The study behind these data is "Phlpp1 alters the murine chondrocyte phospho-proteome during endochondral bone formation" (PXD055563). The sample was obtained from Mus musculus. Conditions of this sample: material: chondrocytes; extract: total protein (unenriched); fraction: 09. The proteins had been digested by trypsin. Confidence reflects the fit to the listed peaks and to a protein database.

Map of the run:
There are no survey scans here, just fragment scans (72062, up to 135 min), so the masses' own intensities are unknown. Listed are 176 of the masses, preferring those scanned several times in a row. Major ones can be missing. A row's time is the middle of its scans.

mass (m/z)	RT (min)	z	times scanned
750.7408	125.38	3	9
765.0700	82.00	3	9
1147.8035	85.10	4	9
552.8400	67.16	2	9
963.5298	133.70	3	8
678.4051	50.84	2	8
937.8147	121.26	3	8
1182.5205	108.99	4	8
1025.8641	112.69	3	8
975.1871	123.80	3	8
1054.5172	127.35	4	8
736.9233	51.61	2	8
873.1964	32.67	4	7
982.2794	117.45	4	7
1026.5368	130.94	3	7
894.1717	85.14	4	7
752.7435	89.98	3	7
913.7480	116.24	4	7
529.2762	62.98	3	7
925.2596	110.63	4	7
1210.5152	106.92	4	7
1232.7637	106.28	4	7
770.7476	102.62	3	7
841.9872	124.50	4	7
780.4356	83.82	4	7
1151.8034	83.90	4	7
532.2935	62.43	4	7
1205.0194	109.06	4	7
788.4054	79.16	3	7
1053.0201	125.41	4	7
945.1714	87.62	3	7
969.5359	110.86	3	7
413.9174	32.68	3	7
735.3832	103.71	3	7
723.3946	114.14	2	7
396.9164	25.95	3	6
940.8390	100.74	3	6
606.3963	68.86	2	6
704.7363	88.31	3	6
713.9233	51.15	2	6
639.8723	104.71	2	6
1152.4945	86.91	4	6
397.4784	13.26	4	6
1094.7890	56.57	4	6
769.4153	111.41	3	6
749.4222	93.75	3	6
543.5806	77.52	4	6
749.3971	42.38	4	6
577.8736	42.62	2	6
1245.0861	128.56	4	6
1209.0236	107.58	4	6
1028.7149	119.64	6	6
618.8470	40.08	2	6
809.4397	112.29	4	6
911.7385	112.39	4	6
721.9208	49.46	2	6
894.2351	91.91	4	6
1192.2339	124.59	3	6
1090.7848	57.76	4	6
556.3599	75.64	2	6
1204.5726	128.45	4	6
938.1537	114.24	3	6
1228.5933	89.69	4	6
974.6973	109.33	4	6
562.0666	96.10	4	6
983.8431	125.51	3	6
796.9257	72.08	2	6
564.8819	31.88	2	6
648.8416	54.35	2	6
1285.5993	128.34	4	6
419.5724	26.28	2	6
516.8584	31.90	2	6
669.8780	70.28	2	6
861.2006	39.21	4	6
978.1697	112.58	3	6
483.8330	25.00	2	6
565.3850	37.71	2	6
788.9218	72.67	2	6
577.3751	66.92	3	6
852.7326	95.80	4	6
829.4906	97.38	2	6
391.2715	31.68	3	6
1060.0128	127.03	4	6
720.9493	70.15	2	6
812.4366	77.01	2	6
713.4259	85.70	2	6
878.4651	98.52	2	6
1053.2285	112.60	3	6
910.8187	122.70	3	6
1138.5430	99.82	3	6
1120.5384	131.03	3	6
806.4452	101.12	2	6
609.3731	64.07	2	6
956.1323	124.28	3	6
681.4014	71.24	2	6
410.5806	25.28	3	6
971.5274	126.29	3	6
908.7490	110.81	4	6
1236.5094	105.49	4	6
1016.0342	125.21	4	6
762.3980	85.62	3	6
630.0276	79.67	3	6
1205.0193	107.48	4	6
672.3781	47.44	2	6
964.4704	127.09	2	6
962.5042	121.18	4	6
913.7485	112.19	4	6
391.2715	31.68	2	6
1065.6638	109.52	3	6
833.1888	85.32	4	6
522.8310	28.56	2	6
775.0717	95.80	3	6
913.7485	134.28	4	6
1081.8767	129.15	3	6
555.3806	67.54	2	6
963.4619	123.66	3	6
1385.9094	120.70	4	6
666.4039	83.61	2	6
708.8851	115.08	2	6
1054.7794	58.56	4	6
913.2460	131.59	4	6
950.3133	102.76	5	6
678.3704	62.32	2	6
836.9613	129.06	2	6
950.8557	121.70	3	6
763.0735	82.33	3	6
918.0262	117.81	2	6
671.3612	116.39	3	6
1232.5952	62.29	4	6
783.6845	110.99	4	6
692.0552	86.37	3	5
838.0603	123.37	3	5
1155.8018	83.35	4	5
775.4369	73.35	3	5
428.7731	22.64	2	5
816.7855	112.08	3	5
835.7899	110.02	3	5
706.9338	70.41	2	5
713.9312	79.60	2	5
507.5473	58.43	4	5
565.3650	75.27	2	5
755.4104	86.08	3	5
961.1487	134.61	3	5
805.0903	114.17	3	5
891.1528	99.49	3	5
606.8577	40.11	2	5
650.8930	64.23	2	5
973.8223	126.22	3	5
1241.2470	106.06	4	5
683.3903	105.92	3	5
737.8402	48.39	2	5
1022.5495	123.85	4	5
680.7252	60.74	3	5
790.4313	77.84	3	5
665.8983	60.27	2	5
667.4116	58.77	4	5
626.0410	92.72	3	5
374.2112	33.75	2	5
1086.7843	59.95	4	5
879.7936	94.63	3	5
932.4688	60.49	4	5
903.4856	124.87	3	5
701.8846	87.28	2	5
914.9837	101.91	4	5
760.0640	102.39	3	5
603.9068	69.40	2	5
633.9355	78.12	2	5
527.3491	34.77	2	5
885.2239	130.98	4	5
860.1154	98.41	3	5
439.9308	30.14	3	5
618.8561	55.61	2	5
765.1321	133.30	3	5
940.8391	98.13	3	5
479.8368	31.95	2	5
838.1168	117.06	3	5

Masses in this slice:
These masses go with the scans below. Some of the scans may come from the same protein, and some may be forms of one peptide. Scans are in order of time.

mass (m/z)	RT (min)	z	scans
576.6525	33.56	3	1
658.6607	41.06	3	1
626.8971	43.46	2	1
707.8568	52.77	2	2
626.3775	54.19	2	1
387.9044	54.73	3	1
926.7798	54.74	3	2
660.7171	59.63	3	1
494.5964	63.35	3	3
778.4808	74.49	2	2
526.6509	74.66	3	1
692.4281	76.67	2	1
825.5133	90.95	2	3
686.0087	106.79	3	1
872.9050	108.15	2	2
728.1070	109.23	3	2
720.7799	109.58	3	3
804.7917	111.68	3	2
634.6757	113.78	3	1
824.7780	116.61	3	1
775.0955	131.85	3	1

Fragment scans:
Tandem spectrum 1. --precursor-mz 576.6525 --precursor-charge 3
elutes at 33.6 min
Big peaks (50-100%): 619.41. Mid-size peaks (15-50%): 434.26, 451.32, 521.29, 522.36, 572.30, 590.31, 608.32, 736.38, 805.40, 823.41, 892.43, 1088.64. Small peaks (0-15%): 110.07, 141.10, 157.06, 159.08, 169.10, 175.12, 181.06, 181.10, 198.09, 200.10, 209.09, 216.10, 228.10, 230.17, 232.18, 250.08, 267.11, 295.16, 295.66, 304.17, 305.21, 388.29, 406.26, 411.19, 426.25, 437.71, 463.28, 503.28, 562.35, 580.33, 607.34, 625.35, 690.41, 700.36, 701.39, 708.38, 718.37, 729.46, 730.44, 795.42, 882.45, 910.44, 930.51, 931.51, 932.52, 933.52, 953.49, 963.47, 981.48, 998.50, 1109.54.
Labelled peaks: y1 451.32, y2 522.36, y3 619.41, b1 434.26, b2 521.29, b3 608.32, b4 736.38, b5 823.41, b6 910.44, b7 981.48, b8 1109.54, y4-H2O 729.46, y4-NH3 730.44, b2-H2O 503.28, b3-H2O 590.31, b4-H2O 718.37, b5-H2O 805.40, b6-H2O 892.43, b7-H2O 963.47, a1 406.26, a3 580.33, a4 708.38, a5 795.42, a6 882.45, a7 953.49, internal PA-CO 141.10, internal SA 159.08, internal PA 169.10, internal SQ-H2O 198.09, internal AQ 200.10, internal SQ 216.10, tag ion 305.21
Proposed sequence: [TMTpro]-ESSQSSAQPAK[TMTpro] (99%)
Source protein: DNA/RNA-binding protein KIN17 (Kin, Q8K339)

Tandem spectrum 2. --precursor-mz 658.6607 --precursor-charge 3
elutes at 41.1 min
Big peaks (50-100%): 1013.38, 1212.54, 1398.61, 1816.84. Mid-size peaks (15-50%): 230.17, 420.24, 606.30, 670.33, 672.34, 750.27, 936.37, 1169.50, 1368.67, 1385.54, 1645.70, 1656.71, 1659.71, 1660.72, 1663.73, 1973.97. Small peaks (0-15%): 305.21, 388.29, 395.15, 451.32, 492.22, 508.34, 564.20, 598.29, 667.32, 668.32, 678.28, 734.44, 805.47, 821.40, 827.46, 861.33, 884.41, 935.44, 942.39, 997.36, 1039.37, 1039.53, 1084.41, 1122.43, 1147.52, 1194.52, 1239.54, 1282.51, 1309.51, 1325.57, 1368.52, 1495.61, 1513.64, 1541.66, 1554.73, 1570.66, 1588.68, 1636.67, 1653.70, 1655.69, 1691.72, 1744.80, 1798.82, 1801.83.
Labelled peaks: y1 451.32, y2 508.34, y4 734.44, y5 805.47, y7 1039.53, y10 1368.67, y12 1554.73, b1 420.24, b3 606.30, b5 821.40, b6 935.44, b8 1169.50, p 1973.97, tag ion 305.21
Proposed sequence: [TMTpro]-DADSQNPDAPEGK[TMTpro] with a sodium ion in place of a proton (+21.982 Da); the site is not settled (40%) / another sequence or form (60%)
Source protein: Coatomer subunit alpha (Copa, Q8CIE6), if the peptide is right

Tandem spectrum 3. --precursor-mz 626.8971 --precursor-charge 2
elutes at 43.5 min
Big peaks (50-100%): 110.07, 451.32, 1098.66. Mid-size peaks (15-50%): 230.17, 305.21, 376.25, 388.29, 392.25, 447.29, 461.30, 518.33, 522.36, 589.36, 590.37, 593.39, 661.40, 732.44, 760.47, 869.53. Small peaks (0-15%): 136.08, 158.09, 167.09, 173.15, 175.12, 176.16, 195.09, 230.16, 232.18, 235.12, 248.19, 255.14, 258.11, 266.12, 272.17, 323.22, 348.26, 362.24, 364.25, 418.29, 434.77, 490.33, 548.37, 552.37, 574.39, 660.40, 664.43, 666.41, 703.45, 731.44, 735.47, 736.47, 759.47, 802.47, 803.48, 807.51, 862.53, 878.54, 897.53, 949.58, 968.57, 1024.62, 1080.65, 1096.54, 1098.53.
Labelled peaks: y1 451.32, y2 522.36, y3 593.39, y4 664.43, y5 735.47, b1 376.25, b2 447.29, b3 518.33, b4 589.36, b5 660.40, b6 731.44, b7 802.47, a1 348.26, a3 490.33, tag ion 305.21
Proposed sequence: [TMTpro]-AAAAAAAK[TMTpro] (99%)
Source protein: Large ribosomal subunit protein eL14 (Rpl14, Q9CR57) (or a close relative)

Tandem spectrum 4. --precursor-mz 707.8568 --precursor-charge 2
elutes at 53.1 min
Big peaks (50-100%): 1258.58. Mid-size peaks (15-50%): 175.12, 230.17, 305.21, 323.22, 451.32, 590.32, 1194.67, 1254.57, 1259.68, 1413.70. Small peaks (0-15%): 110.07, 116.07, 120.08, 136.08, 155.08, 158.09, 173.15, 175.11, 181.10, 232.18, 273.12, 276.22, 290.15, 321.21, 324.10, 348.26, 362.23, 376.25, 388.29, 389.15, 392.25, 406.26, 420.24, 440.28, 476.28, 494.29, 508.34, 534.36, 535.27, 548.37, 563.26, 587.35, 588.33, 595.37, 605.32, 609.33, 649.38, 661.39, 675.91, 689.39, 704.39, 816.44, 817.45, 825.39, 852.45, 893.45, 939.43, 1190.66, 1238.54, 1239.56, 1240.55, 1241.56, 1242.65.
Labelled peaks: y1 175.12, y2 290.15, y4 563.26, y6 825.39, y7 939.43, b1 362.23, b2 476.28, b3 590.32, b4 689.39, b5 852.45, y1-NH3 158.09, y2-NH3 273.12, a4 661.39, internal C[Carbamidomethyl]LD 389.15, imm. Y 136.08, tag ion 305.21
Proposed sequence: [TMTpro]-GNNVYC[Carbamidomethyl]LDR (99%)
Source protein: Coatomer subunit alpha (Copa, Q8CIE6)

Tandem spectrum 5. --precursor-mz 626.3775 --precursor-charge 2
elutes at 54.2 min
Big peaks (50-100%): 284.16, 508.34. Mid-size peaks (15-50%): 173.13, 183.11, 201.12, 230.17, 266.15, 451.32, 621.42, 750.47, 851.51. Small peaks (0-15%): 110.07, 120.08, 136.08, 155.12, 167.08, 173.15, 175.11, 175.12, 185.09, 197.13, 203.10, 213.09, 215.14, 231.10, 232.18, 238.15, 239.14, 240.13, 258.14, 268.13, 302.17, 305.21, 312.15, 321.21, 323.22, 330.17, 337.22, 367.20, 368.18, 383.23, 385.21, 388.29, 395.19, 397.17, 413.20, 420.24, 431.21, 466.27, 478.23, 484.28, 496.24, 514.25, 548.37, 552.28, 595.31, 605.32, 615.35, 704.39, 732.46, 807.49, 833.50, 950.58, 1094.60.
Labelled peaks: y1 451.32, y2 508.34, y3 621.42, y4 750.47, y5 851.51, y6 950.58, b2 201.12, b3 302.17, y4-H2O 732.46, y5-H2O 833.50, b2-H2O 183.11, b3-H2O 284.16, b4-H2O 383.23, b5-H2O 484.28, a2 173.13, internal TT-CO 175.11, internal TT-H2O 185.09, internal TT 203.10, internal TE-H2O 213.09, internal TE 231.10, internal VTE-H2O 312.15, internal VTE 330.17, internal TVTE 431.21, tag ion 305.21
Proposed sequence: VTTVTEIGK[TMTpro] (99%)
Source protein: Coatomer subunit alpha (Copa, Q8CIE6)

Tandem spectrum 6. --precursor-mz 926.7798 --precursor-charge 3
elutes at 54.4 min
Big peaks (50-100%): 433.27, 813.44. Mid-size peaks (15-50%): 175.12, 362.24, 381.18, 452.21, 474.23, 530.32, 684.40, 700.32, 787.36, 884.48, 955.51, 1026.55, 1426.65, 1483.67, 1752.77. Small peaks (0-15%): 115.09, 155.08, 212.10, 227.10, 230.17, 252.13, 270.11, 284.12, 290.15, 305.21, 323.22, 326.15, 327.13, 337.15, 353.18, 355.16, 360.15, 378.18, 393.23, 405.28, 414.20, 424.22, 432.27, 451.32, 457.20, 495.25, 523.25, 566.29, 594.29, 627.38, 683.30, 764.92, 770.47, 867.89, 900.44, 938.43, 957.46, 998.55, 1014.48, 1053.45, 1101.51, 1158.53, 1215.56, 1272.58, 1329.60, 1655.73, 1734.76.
Labelled peaks: y1 175.12, y2 290.15, y4 474.23, y6 700.32, y7 787.36, y8 900.44, y9 957.46, y10 1014.48, y11 1101.51, y12 1158.53, y13 1215.56, y14 1272.58, y15 1329.60, y16 1426.65, y17 1483.67, y19 1655.73, y20 1752.77, b1 362.24, b2 433.27, b3 530.32, b4 627.38, b5 684.40, b6 813.44, b7 884.48, b8 955.51, b9 1026.55, y3-NH3 360.15, y4-NH3 457.20, y6-NH3 683.30, y20-H2O 1734.76, y20-H2O++ 867.89, a2 405.28, a9 998.55, internal PG 155.08, internal GPG 212.10, internal PE 227.10, internal PPG 252.13, internal PGD 270.11, internal PGE 284.12, internal PGGGG 326.15, internal PGDG 327.13, internal PGEA 355.16, internal PPGE 381.18, internal PPGEA 452.21, internal PPGEAA 523.25, tag ion 305.21
Proposed sequence: [TMTpro]-GAPPGEAAAPGDGPGGGGSGGLSPEPSDR (99%)
Source protein: Starch-binding domain-containing protein 1 (Stbd1, Q8C7E7)

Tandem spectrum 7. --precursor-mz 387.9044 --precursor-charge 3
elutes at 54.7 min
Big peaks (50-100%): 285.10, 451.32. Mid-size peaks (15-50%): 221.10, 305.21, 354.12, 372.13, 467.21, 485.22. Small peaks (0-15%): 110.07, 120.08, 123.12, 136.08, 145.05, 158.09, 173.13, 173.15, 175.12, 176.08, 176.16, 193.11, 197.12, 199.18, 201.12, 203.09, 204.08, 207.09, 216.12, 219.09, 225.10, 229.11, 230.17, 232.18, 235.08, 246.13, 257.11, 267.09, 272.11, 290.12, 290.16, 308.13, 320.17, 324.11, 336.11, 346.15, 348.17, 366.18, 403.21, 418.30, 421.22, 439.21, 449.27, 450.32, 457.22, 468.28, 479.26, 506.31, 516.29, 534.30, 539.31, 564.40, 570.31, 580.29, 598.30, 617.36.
Labelled peaks: y1 451.32, y2 564.40, b2 285.10, b3 372.13, b4 485.22, b5 598.30, b2-CH4SO 221.10, b2-H2O 267.09, b3-CH4SO 308.13, b3-H2O 354.12, b4-CH4SO 421.22, b4-H2O 467.21, b5-CH4SO 534.30, b5-H2O 580.29, a2 257.11, a4 457.22, a5 570.31, internal SL-CO 173.13, internal SL 201.12, internal HS-H2O 207.09, internal HS 225.10, imm. H 110.07, tag ion 305.21
Proposed sequence: M[Oxidation]HSLLIK[TMTpro] (65%) / MH[Oxidation]SLLIK[TMTpro] (35%)
Too few site-determining ions to place the modification firmly.
Source protein: Coatomer subunit alpha (Copa, Q8CIE6)

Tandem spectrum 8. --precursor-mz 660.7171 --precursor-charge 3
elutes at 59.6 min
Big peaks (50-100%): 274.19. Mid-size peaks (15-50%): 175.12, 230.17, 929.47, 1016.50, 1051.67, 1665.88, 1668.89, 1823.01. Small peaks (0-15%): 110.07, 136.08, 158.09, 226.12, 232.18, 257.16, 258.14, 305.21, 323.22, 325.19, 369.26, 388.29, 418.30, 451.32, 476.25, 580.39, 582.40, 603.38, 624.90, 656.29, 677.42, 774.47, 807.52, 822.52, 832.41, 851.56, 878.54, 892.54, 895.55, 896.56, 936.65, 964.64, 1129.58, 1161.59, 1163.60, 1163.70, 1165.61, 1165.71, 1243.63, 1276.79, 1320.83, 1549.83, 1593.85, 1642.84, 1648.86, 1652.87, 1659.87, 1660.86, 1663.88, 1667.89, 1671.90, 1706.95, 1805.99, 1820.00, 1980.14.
Labelled peaks: y1 175.12, y2 274.19, y4 476.25, y8 832.41, y9 929.47, y10 1016.50, y11 1129.58, y12 1243.63, b1++ 369.26, b2 851.56, b3 964.64, b4 1051.67, b6++ 603.38, b7 1276.79, b11 1706.95, y1-NH3 158.09, y2-NH3 257.16, a3 936.65, p 1980.14, internal PGA 226.12, internal PGAV 325.19, tag ion 305.21
Proposed sequence: [TMTpro]-K[TMTpro]NLSPGAVESDVR (99%)
Source protein: Coatomer subunit alpha (Copa, Q8CIE6)

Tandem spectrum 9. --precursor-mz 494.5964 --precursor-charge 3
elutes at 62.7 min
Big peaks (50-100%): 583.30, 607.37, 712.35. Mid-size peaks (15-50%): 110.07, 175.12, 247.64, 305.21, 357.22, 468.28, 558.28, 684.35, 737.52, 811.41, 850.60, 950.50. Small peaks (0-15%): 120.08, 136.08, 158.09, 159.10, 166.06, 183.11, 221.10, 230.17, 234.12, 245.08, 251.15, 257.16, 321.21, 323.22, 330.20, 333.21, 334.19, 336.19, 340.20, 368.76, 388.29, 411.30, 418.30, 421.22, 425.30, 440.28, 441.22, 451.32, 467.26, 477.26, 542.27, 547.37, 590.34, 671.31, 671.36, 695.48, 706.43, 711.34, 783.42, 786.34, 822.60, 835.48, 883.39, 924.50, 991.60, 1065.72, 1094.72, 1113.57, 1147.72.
Labelled peaks: y1 175.12, y3 421.22, y4 558.28, y5 671.36, y5++ 336.19, b1 468.28, b2 583.30, b3 712.35, b4 811.41, b5 924.50, y1-NH3 158.09, y2-NH3 257.16, y3-CH4SO 357.22, y5-CH4SO 607.37, y6-CH4SO 706.43, y7-CH4SO 835.48, y8-CH4SO 950.50, a1 440.28, a3 684.35, a4 783.42, internal DE 245.08, internal LH 251.15, imm. H 110.07, imm. Y 136.08, tag ion 305.21
Proposed sequence: [TMTpro]-YDEVLHM[Oxidation]VR (99%)
Source protein: Coatomer subunit alpha (Copa, Q8CIE6)
Probably co-isolated: [TMTpro]-K[TMTpro]LPFPDETHER, 4+, precursor 495.03. Ions: y3 441.22, y4 542.27, y5 671.31, y6 786.34, b2 850.60, y7 883.39, b4 1094.72

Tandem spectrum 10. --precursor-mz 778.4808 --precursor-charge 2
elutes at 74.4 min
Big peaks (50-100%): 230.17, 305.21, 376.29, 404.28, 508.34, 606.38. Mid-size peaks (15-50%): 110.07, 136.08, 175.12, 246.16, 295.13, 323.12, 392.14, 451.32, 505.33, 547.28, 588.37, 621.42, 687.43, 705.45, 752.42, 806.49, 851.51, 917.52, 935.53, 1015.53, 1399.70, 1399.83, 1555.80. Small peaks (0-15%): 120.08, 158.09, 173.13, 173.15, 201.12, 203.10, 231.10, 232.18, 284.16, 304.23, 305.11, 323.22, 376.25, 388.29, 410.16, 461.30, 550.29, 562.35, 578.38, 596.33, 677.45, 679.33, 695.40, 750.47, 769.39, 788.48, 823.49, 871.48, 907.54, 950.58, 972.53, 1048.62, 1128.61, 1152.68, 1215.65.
Relative to scan 5, this peptide measures about 304.21 Da heavier. Shared peaks include scan 5's y1, y2, y3, y4, y5 and y6. Shifted by that mass: that scan's b2 to 505.33, b3 to 606.38.
Labelled peaks: y1 451.32, y2 508.34, y3 621.42, y4 750.47, y5 851.51, y6 950.58, y8 1152.68, b1 404.28, b2 505.33, b3 606.38, b4 705.45, b5 806.49, b6 935.53, b7 1048.62, b3-H2O 588.37, b4-H2O 687.43, b5-H2O 788.48, b6-H2O 917.52, a1 376.29, a3 578.38, a4 677.45, a6 907.54, internal TV-CO 173.13, internal TV 201.12, internal TT 203.10, internal TE 231.10, tag ion 305.21
Proposed sequence: [TMTpro]-VTTVTEIGK[TMTpro] (99%)
Source protein: Coatomer subunit alpha (Copa, Q8CIE6)

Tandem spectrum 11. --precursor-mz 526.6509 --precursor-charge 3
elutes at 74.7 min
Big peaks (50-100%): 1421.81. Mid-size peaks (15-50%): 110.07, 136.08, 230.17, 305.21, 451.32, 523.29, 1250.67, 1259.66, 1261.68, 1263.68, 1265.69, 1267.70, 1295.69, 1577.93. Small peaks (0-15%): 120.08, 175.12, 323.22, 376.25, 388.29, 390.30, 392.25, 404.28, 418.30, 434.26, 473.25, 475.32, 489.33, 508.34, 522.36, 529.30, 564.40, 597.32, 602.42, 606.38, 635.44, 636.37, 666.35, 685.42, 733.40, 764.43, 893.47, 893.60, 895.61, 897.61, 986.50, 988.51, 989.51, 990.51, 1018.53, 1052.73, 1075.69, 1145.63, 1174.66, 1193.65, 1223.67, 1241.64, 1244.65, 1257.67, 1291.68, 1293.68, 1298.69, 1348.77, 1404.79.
Labelled peaks: no assignments
Proposed sequence: no peptide assigned

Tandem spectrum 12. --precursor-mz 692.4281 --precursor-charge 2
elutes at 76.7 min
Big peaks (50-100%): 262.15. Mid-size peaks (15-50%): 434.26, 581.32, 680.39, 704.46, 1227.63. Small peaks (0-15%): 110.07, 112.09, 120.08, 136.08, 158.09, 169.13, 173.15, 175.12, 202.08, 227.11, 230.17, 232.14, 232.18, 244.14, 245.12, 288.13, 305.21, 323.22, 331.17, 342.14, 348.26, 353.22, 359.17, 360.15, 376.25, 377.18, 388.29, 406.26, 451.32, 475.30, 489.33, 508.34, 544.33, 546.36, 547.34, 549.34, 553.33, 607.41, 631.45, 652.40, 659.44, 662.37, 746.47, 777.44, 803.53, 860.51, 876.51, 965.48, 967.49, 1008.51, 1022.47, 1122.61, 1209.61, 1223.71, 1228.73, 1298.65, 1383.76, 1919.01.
Labelled peaks: y1 451.32, y2 508.34, y3 607.41, y4 704.46, y5 803.53, b1 434.26, b2 581.32, b3 680.39, b4 777.44, b5 876.51, a1 406.26, a2 553.33, a3 652.40, imm. F 120.08, tag ion 305.21
Proposed sequence: [TMTpro]-EFVPVGK[TMTpro] (99%)
Source protein: Starch-binding domain-containing protein 1 (Stbd1, Q8C7E7)

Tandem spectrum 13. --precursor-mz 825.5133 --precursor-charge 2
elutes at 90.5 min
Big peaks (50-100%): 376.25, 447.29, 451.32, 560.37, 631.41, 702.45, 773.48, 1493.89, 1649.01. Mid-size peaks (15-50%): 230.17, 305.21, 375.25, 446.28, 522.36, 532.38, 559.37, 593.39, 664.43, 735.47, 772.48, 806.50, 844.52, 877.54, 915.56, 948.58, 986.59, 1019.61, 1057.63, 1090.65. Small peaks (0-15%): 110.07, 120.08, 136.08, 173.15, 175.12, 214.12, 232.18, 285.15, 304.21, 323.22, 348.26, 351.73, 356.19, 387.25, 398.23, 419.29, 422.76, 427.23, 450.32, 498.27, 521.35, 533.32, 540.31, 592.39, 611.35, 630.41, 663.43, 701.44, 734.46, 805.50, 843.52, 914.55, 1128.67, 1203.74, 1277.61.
Relative to scan 3, this peptide measures about 397.23 Da heavier. The peaks in common include that scan's b1, b2, y1, y2, y3, y4 and y5. Moved by the same mass: scan 3's b3 to 915.56 (b8 here), b4 to 986.59 (b9 here), b5 to 1057.63 (b10 here), b6 to 1128.67 (b11 here).
Labelled peaks: y1 451.32, y2 522.36, y3 593.39, y4 664.43, y5 735.47, y6 806.50, y7 877.54, y8 948.58, y9 1019.61, y10 1090.65, y11 1203.74, b1 376.25, b2 447.29, b3 560.37, b4 631.41, b5 702.45, b6 773.48, b7 844.52, b8 915.56, b9 986.59, b10 1057.63, b11 1128.67, a1 348.26, a2 419.29, a3 532.38, internal AAA 214.12, internal AAAA 285.15, tag ion 305.21
Proposed sequence: [TMTpro]-AAIAAAAAAAAAK[TMTpro] (99%)
Source protein: Large ribosomal subunit protein eL14 (Rpl14, Q9CR57)

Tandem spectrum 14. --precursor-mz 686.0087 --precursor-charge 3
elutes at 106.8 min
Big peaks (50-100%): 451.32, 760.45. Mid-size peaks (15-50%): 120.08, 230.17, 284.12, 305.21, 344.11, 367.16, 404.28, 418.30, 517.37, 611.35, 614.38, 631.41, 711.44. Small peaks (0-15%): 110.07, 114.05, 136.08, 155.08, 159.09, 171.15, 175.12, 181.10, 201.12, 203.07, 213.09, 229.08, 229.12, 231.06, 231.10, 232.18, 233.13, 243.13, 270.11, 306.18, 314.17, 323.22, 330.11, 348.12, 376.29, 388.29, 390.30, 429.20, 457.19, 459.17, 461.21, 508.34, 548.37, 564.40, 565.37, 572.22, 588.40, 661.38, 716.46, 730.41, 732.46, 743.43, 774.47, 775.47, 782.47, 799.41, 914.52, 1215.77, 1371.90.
Labelled peaks: y1 451.32, y2 614.38, y3 711.44, y4 782.47, b1 114.05, b2 229.08, b3 344.11, b4 457.19, b5 572.22, a4 429.20, internal IEA 314.17, internal EAM[Oxidation]-H2O 330.11, internal EAM[Oxidation] 348.12, internal DDID 459.17, internal IEAM[Oxidation] 461.21, imm. Y 136.08, tag ion 305.21
Proposed sequence: [Acetyl]-ADDIDIEAM[Oxidation]LEAPYK[TMTpro] (99%)
Source protein: RNA-binding protein 39 (Rbm39, Q8VH51)

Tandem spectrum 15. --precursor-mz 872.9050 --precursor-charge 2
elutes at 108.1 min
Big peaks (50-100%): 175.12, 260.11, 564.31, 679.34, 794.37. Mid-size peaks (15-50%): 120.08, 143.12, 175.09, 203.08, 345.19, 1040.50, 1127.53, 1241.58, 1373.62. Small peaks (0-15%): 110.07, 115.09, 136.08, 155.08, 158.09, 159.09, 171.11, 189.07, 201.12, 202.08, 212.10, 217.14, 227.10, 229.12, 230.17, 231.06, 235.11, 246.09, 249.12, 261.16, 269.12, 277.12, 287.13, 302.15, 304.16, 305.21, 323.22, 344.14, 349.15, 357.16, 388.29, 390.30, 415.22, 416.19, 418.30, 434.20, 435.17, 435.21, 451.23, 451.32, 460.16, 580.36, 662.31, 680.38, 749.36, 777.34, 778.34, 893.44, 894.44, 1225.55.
Labelled peaks: no assignments
Proposed sequence: unassigned

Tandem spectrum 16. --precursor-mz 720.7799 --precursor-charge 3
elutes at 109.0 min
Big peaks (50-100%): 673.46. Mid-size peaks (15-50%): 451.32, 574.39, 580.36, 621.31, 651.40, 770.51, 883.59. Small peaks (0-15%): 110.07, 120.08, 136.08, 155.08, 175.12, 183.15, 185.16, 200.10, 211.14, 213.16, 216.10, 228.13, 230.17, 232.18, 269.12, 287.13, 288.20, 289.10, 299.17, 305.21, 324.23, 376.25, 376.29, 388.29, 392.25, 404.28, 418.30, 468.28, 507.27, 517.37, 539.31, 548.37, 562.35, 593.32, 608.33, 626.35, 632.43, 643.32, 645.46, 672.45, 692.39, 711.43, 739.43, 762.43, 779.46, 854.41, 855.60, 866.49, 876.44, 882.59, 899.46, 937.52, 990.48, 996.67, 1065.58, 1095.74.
Labelled peaks: y1 451.32, y2 580.36, y3 651.40, y4 779.46, y5 866.49, y6 937.52, y7 1065.58, b1 404.28, b2 517.37, b3 574.39, b4 673.46, b5 770.51, b6 883.59, b7 996.67, b8 1095.74, y2-H2O 562.35, y4-NH3 762.43, a1 376.29, a4 645.46, a6 855.60, internal PI-CO 183.15, internal IV-CO 185.16, internal QA 200.10, internal PI 211.14, internal IV 213.16, internal SQ 216.10, internal VQ 228.13, internal QAS-H2O 269.12, internal QAS 287.13, internal VQA 299.17, internal PII 324.23, tag ion 305.21
Proposed sequence: [TMTpro]-VLGVPIIVQASQAEK[TMTpro] (99%)
Source protein: RNA-binding protein 39 (Rbm39, Q8VH51)

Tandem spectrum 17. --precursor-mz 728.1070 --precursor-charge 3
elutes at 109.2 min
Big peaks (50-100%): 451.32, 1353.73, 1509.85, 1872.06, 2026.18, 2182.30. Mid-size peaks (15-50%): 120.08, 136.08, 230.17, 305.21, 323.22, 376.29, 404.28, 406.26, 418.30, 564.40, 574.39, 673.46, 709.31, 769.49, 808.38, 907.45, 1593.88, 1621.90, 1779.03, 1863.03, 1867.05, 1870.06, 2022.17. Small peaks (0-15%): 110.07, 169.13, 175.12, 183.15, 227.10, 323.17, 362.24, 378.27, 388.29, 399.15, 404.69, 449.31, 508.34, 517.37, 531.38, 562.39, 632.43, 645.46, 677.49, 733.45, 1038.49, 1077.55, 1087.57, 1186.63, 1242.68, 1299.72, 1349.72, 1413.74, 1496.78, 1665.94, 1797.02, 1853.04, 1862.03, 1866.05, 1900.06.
Compared with scan 16, this peptide measures about 21.98 Da heavier. Shared peaks include that scan's b1, b2, b3, b4 and y1. Shifted by that mass: that scan's y7 to 1087.57.
Labelled peaks: y1 451.32, y7 1087.57, y8 1186.63, y9 1299.72, y11 1509.85, y13 1665.94, y14 1779.03, b1 404.28, b2 517.37, b3 574.39, b4 673.46, a1 376.29, a4 645.46, p 2182.30, tag ion 305.21
Proposed sequence: [TMTpro]-VLGVPIIVQASQAEK[TMTpro] + a sodium ion in place of a proton (+21.982 Da) (site open) (90%)
Source protein: RNA-binding protein 39 (Rbm39, Q8VH51)

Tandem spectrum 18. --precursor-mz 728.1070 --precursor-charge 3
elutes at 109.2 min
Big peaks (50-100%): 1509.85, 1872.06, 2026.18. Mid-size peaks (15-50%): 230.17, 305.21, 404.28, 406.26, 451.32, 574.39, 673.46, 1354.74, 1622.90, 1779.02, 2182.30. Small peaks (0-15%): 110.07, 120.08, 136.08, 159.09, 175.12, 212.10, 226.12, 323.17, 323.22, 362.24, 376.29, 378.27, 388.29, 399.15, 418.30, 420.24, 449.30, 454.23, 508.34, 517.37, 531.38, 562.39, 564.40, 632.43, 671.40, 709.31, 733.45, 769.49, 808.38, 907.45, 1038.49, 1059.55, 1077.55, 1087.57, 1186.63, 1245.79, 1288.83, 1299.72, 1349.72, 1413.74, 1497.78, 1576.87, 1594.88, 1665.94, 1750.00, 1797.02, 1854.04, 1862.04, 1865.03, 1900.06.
Same precursor as scan 17 and at about the same time. The peaks in common include scan 17's b4, y1, y7, y8, y9, y11, y13 and y14.
Labelled peaks: y1 451.32, y7 1087.57, y8 1186.63, y9 1299.72, y11 1509.85, y13 1665.94, y14 1779.02, b1 404.28, b2 517.37, b3 574.39, b4 673.46, a1 376.29, p 2182.30, tag ion 305.21
Proposed sequence: [TMTpro]-VLGVPIIVQASQAEK[TMTpro] and a sodium ion in place of a proton (+21.982 Da), position not fixed by the fragments (90%)
Source protein: RNA-binding protein 39 (Rbm39, Q8VH51)

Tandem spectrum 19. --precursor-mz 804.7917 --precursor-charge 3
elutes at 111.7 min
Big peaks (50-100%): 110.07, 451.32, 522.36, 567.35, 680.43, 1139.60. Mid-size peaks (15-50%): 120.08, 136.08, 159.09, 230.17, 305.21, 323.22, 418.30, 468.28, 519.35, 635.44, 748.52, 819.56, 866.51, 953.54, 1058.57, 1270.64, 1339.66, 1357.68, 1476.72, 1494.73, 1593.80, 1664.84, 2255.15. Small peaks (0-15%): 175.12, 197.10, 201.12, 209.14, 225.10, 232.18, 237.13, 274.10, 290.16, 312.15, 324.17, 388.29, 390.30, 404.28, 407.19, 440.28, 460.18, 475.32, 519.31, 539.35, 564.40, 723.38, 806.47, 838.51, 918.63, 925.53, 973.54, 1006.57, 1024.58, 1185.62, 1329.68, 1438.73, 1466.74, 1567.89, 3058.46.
Labelled peaks: y1 451.32, y2 522.36, y3 635.44, y4 748.52, y5 819.56, y6 918.63, b1 468.28, b2 567.35, b3 680.43, b4 866.51, b5 953.54, b6 1024.58, b7 1139.60, b8 1270.64, b9 1357.68, b10 1494.73, b11 1593.80, b12 1664.84, b6-H2O 1006.57, b9-H2O 1339.66, b10-H2O 1476.72, a1 440.28, a2 539.35, a4 838.51, a9 1329.68, a10 1466.74, internal SH-CO 197.10, internal HV-CO 209.14, internal SH 225.10, internal HV 237.13, internal SAD 274.10, internal SHV 324.17, internal WSAD 460.18, imm. H 110.07, imm. Y 136.08, imm. W 159.09, tag ion 305.21
Proposed sequence: [TMTpro]-YVIWSADMSHVALLAK[TMTpro] (99%)
Source protein: Coatomer subunit alpha (Copa, Q8CIE6)

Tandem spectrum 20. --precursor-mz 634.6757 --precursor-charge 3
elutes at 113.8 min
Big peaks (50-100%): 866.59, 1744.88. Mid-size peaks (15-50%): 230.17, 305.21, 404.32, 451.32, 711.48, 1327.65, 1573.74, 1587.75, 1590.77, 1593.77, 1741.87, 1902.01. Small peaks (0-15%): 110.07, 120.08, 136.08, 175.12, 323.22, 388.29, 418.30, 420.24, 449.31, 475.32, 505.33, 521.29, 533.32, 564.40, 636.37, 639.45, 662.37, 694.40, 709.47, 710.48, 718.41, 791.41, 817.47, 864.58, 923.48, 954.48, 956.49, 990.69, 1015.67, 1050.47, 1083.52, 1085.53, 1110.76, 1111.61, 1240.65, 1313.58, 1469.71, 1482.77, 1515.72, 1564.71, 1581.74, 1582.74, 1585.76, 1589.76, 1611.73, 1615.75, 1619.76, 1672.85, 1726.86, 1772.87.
Labelled peaks: no assignments
Proposed sequence: unidentified

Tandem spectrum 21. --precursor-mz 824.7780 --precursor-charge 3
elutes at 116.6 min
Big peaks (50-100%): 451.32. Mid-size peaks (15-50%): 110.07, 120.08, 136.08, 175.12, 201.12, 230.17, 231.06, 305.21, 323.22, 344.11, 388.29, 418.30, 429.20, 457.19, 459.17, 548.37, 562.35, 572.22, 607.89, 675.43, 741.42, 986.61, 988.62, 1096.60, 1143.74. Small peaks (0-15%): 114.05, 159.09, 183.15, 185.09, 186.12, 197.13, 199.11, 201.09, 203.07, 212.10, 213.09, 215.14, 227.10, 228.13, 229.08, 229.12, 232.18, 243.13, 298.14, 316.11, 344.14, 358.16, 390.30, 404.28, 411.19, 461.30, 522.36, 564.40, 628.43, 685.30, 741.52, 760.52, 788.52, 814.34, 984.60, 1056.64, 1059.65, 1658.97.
Against scan 14, this peptide measures about 416.31 Da heavier. Shared peaks include scan 14's b1, b2, b3, b4, b5 and y1.
Labelled peaks: y1 451.32, y4 1143.74, y5++ 607.89, y9 1658.97, b1 114.05, b2 229.08, b3 344.11, b4 457.19, b5 572.22, b6 685.30, b7 814.34, a2 201.09, a3 316.11, a4 429.20, internal EAP 298.14, internal DDI 344.14, internal DIE 358.16, internal DDID 459.17, imm. Y 136.08, tag ion 305.21
Proposed sequence: [Acetyl]-ADDIDIEAMLEAPYK[TMTpro]K[TMTpro] (99%)
Source protein: RNA-binding protein 39 (Rbm39, Q8VH51)

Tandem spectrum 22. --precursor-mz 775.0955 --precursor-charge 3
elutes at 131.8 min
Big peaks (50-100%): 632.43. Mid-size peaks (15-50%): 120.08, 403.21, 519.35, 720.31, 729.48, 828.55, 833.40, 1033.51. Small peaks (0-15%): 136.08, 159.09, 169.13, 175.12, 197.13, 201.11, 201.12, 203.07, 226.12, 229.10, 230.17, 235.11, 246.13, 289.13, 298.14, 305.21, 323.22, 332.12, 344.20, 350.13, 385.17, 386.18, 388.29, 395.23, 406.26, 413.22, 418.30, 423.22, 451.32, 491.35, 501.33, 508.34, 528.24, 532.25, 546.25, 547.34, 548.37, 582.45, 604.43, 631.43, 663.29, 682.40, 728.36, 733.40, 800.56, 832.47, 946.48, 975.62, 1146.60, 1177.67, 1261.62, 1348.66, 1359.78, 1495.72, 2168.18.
Labelled peaks: y1 175.12, y3 403.21, y4 532.25, y5 663.29, y6 720.31, y7 833.40, y8 946.48, y9 1033.51, y10 1146.60, y11 1261.62, y12 1348.66, y13 1495.72, b1 406.26, b2 519.35, b3 632.43, b4 729.48, b5 828.55, b6 975.62, b8 1177.67, y2-NH3 289.13, y3-NH3 386.18, b2-H2O 501.33, b10-H2O 1359.78, a2 491.35, a3 604.43, a5 800.56, internal PV-CO 169.13, internal PV 197.13, internal PM-CO 201.11, internal LS 201.12, internal SD 203.07, internal PM 229.10, internal FS 235.11, internal FSD-H2O 332.12, internal PVF 344.20, internal FSD 350.13, internal PVFSD 546.25, imm. F 120.08, tag ion 305.21
Proposed sequence: [TMTpro]-TIIPVFSDLSILGMEPMR (99%)
Source protein: NPC intracellular cholesterol transporter 1 (Npc1, O35604)

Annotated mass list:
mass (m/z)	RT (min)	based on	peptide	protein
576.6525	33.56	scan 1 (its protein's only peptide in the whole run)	[TMTpro]-ESSQSSAQPAK[TMTpro]	Kin (rests on one peptide)
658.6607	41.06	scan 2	[TMTpro]-DADSQNPDAPEGK[TMTpro] + a sodium ion in place of a proton (+21.982 Da) (site open) (only a guess)	Copa, if the peptide is right
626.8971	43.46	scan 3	[TMTpro]-AAAAAAAK[TMTpro]	Rpl14 (or a close relative)
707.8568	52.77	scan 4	[TMTpro]-GNNVYC[Carbamidomethyl]LDR	Copa
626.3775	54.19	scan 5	VTTVTEIGK[TMTpro]	Copa
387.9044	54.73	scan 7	M[Oxidation]HSLLIK[TMTpro] (site uncertain)	Copa
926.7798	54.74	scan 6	[TMTpro]-GAPPGEAAAPGDGPGGGGSGGLSPEPSDR	Stbd1
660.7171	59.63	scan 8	[TMTpro]-K[TMTpro]NLSPGAVESDVR	Copa
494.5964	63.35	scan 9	[TMTpro]-YDEVLHM[Oxidation]VR	Copa
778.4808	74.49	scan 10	[TMTpro]-VTTVTEIGK[TMTpro]	Copa
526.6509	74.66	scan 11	unknown	-
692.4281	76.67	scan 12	[TMTpro]-EFVPVGK[TMTpro]	Stbd1
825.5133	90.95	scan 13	[TMTpro]-AAIAAAAAAAAAK[TMTpro]	Rpl14
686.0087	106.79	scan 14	[Acetyl]-ADDIDIEAM[Oxidation]LEAPYK[TMTpro]	Rbm39
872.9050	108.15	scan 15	unknown	-
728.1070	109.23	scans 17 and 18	[TMTpro]-VLGVPIIVQASQAEK[TMTpro] and a sodium ion in place of a proton (+21.982 Da), position not fixed by the fragments	Rbm39
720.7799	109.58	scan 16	[TMTpro]-VLGVPIIVQASQAEK[TMTpro]	Rbm39
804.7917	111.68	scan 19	[TMTpro]-YVIWSADMSHVALLAK[TMTpro]	Copa
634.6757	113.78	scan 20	unknown	-
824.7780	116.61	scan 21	[Acetyl]-ADDIDIEAMLEAPYK[TMTpro]K[TMTpro]	Rbm39
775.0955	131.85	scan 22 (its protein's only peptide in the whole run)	[TMTpro]-TIIPVFSDLSILGMEPMR	Npc1 (rests on one peptide)

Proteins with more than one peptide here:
- Scans 3 and 13: 2 peptides of Large ribosomal subunit protein eL14 (Rpl14, Q9CR57). These scans cover residues 148-160 of its 217 residues. 1 of the peptides could also come from a close relative.
- Scans 4, 5, 7, 8, 9, 10 and 19: 6 peptides of Coatomer subunit alpha (Copa, Q8CIE6). These scans cover residues 170-182, 432-438, 493-508, 575-583, 608-616 and 1203-1211 of its 1224 residues. Scan 2 may belong here too.
- Scans 6 and 12: 2 peptides of Starch-binding domain-containing protein 1 (Stbd1, Q8C7E7). These scans cover residues 42-70 and 114-120 of its 338 residues.
- Scans 14, 16, 17, 18 and 21: 3 peptides of RNA-binding protein 39 (Rbm39, Q8VH51). These scans cover residues 2-17 and 218-232 of its 530 residues.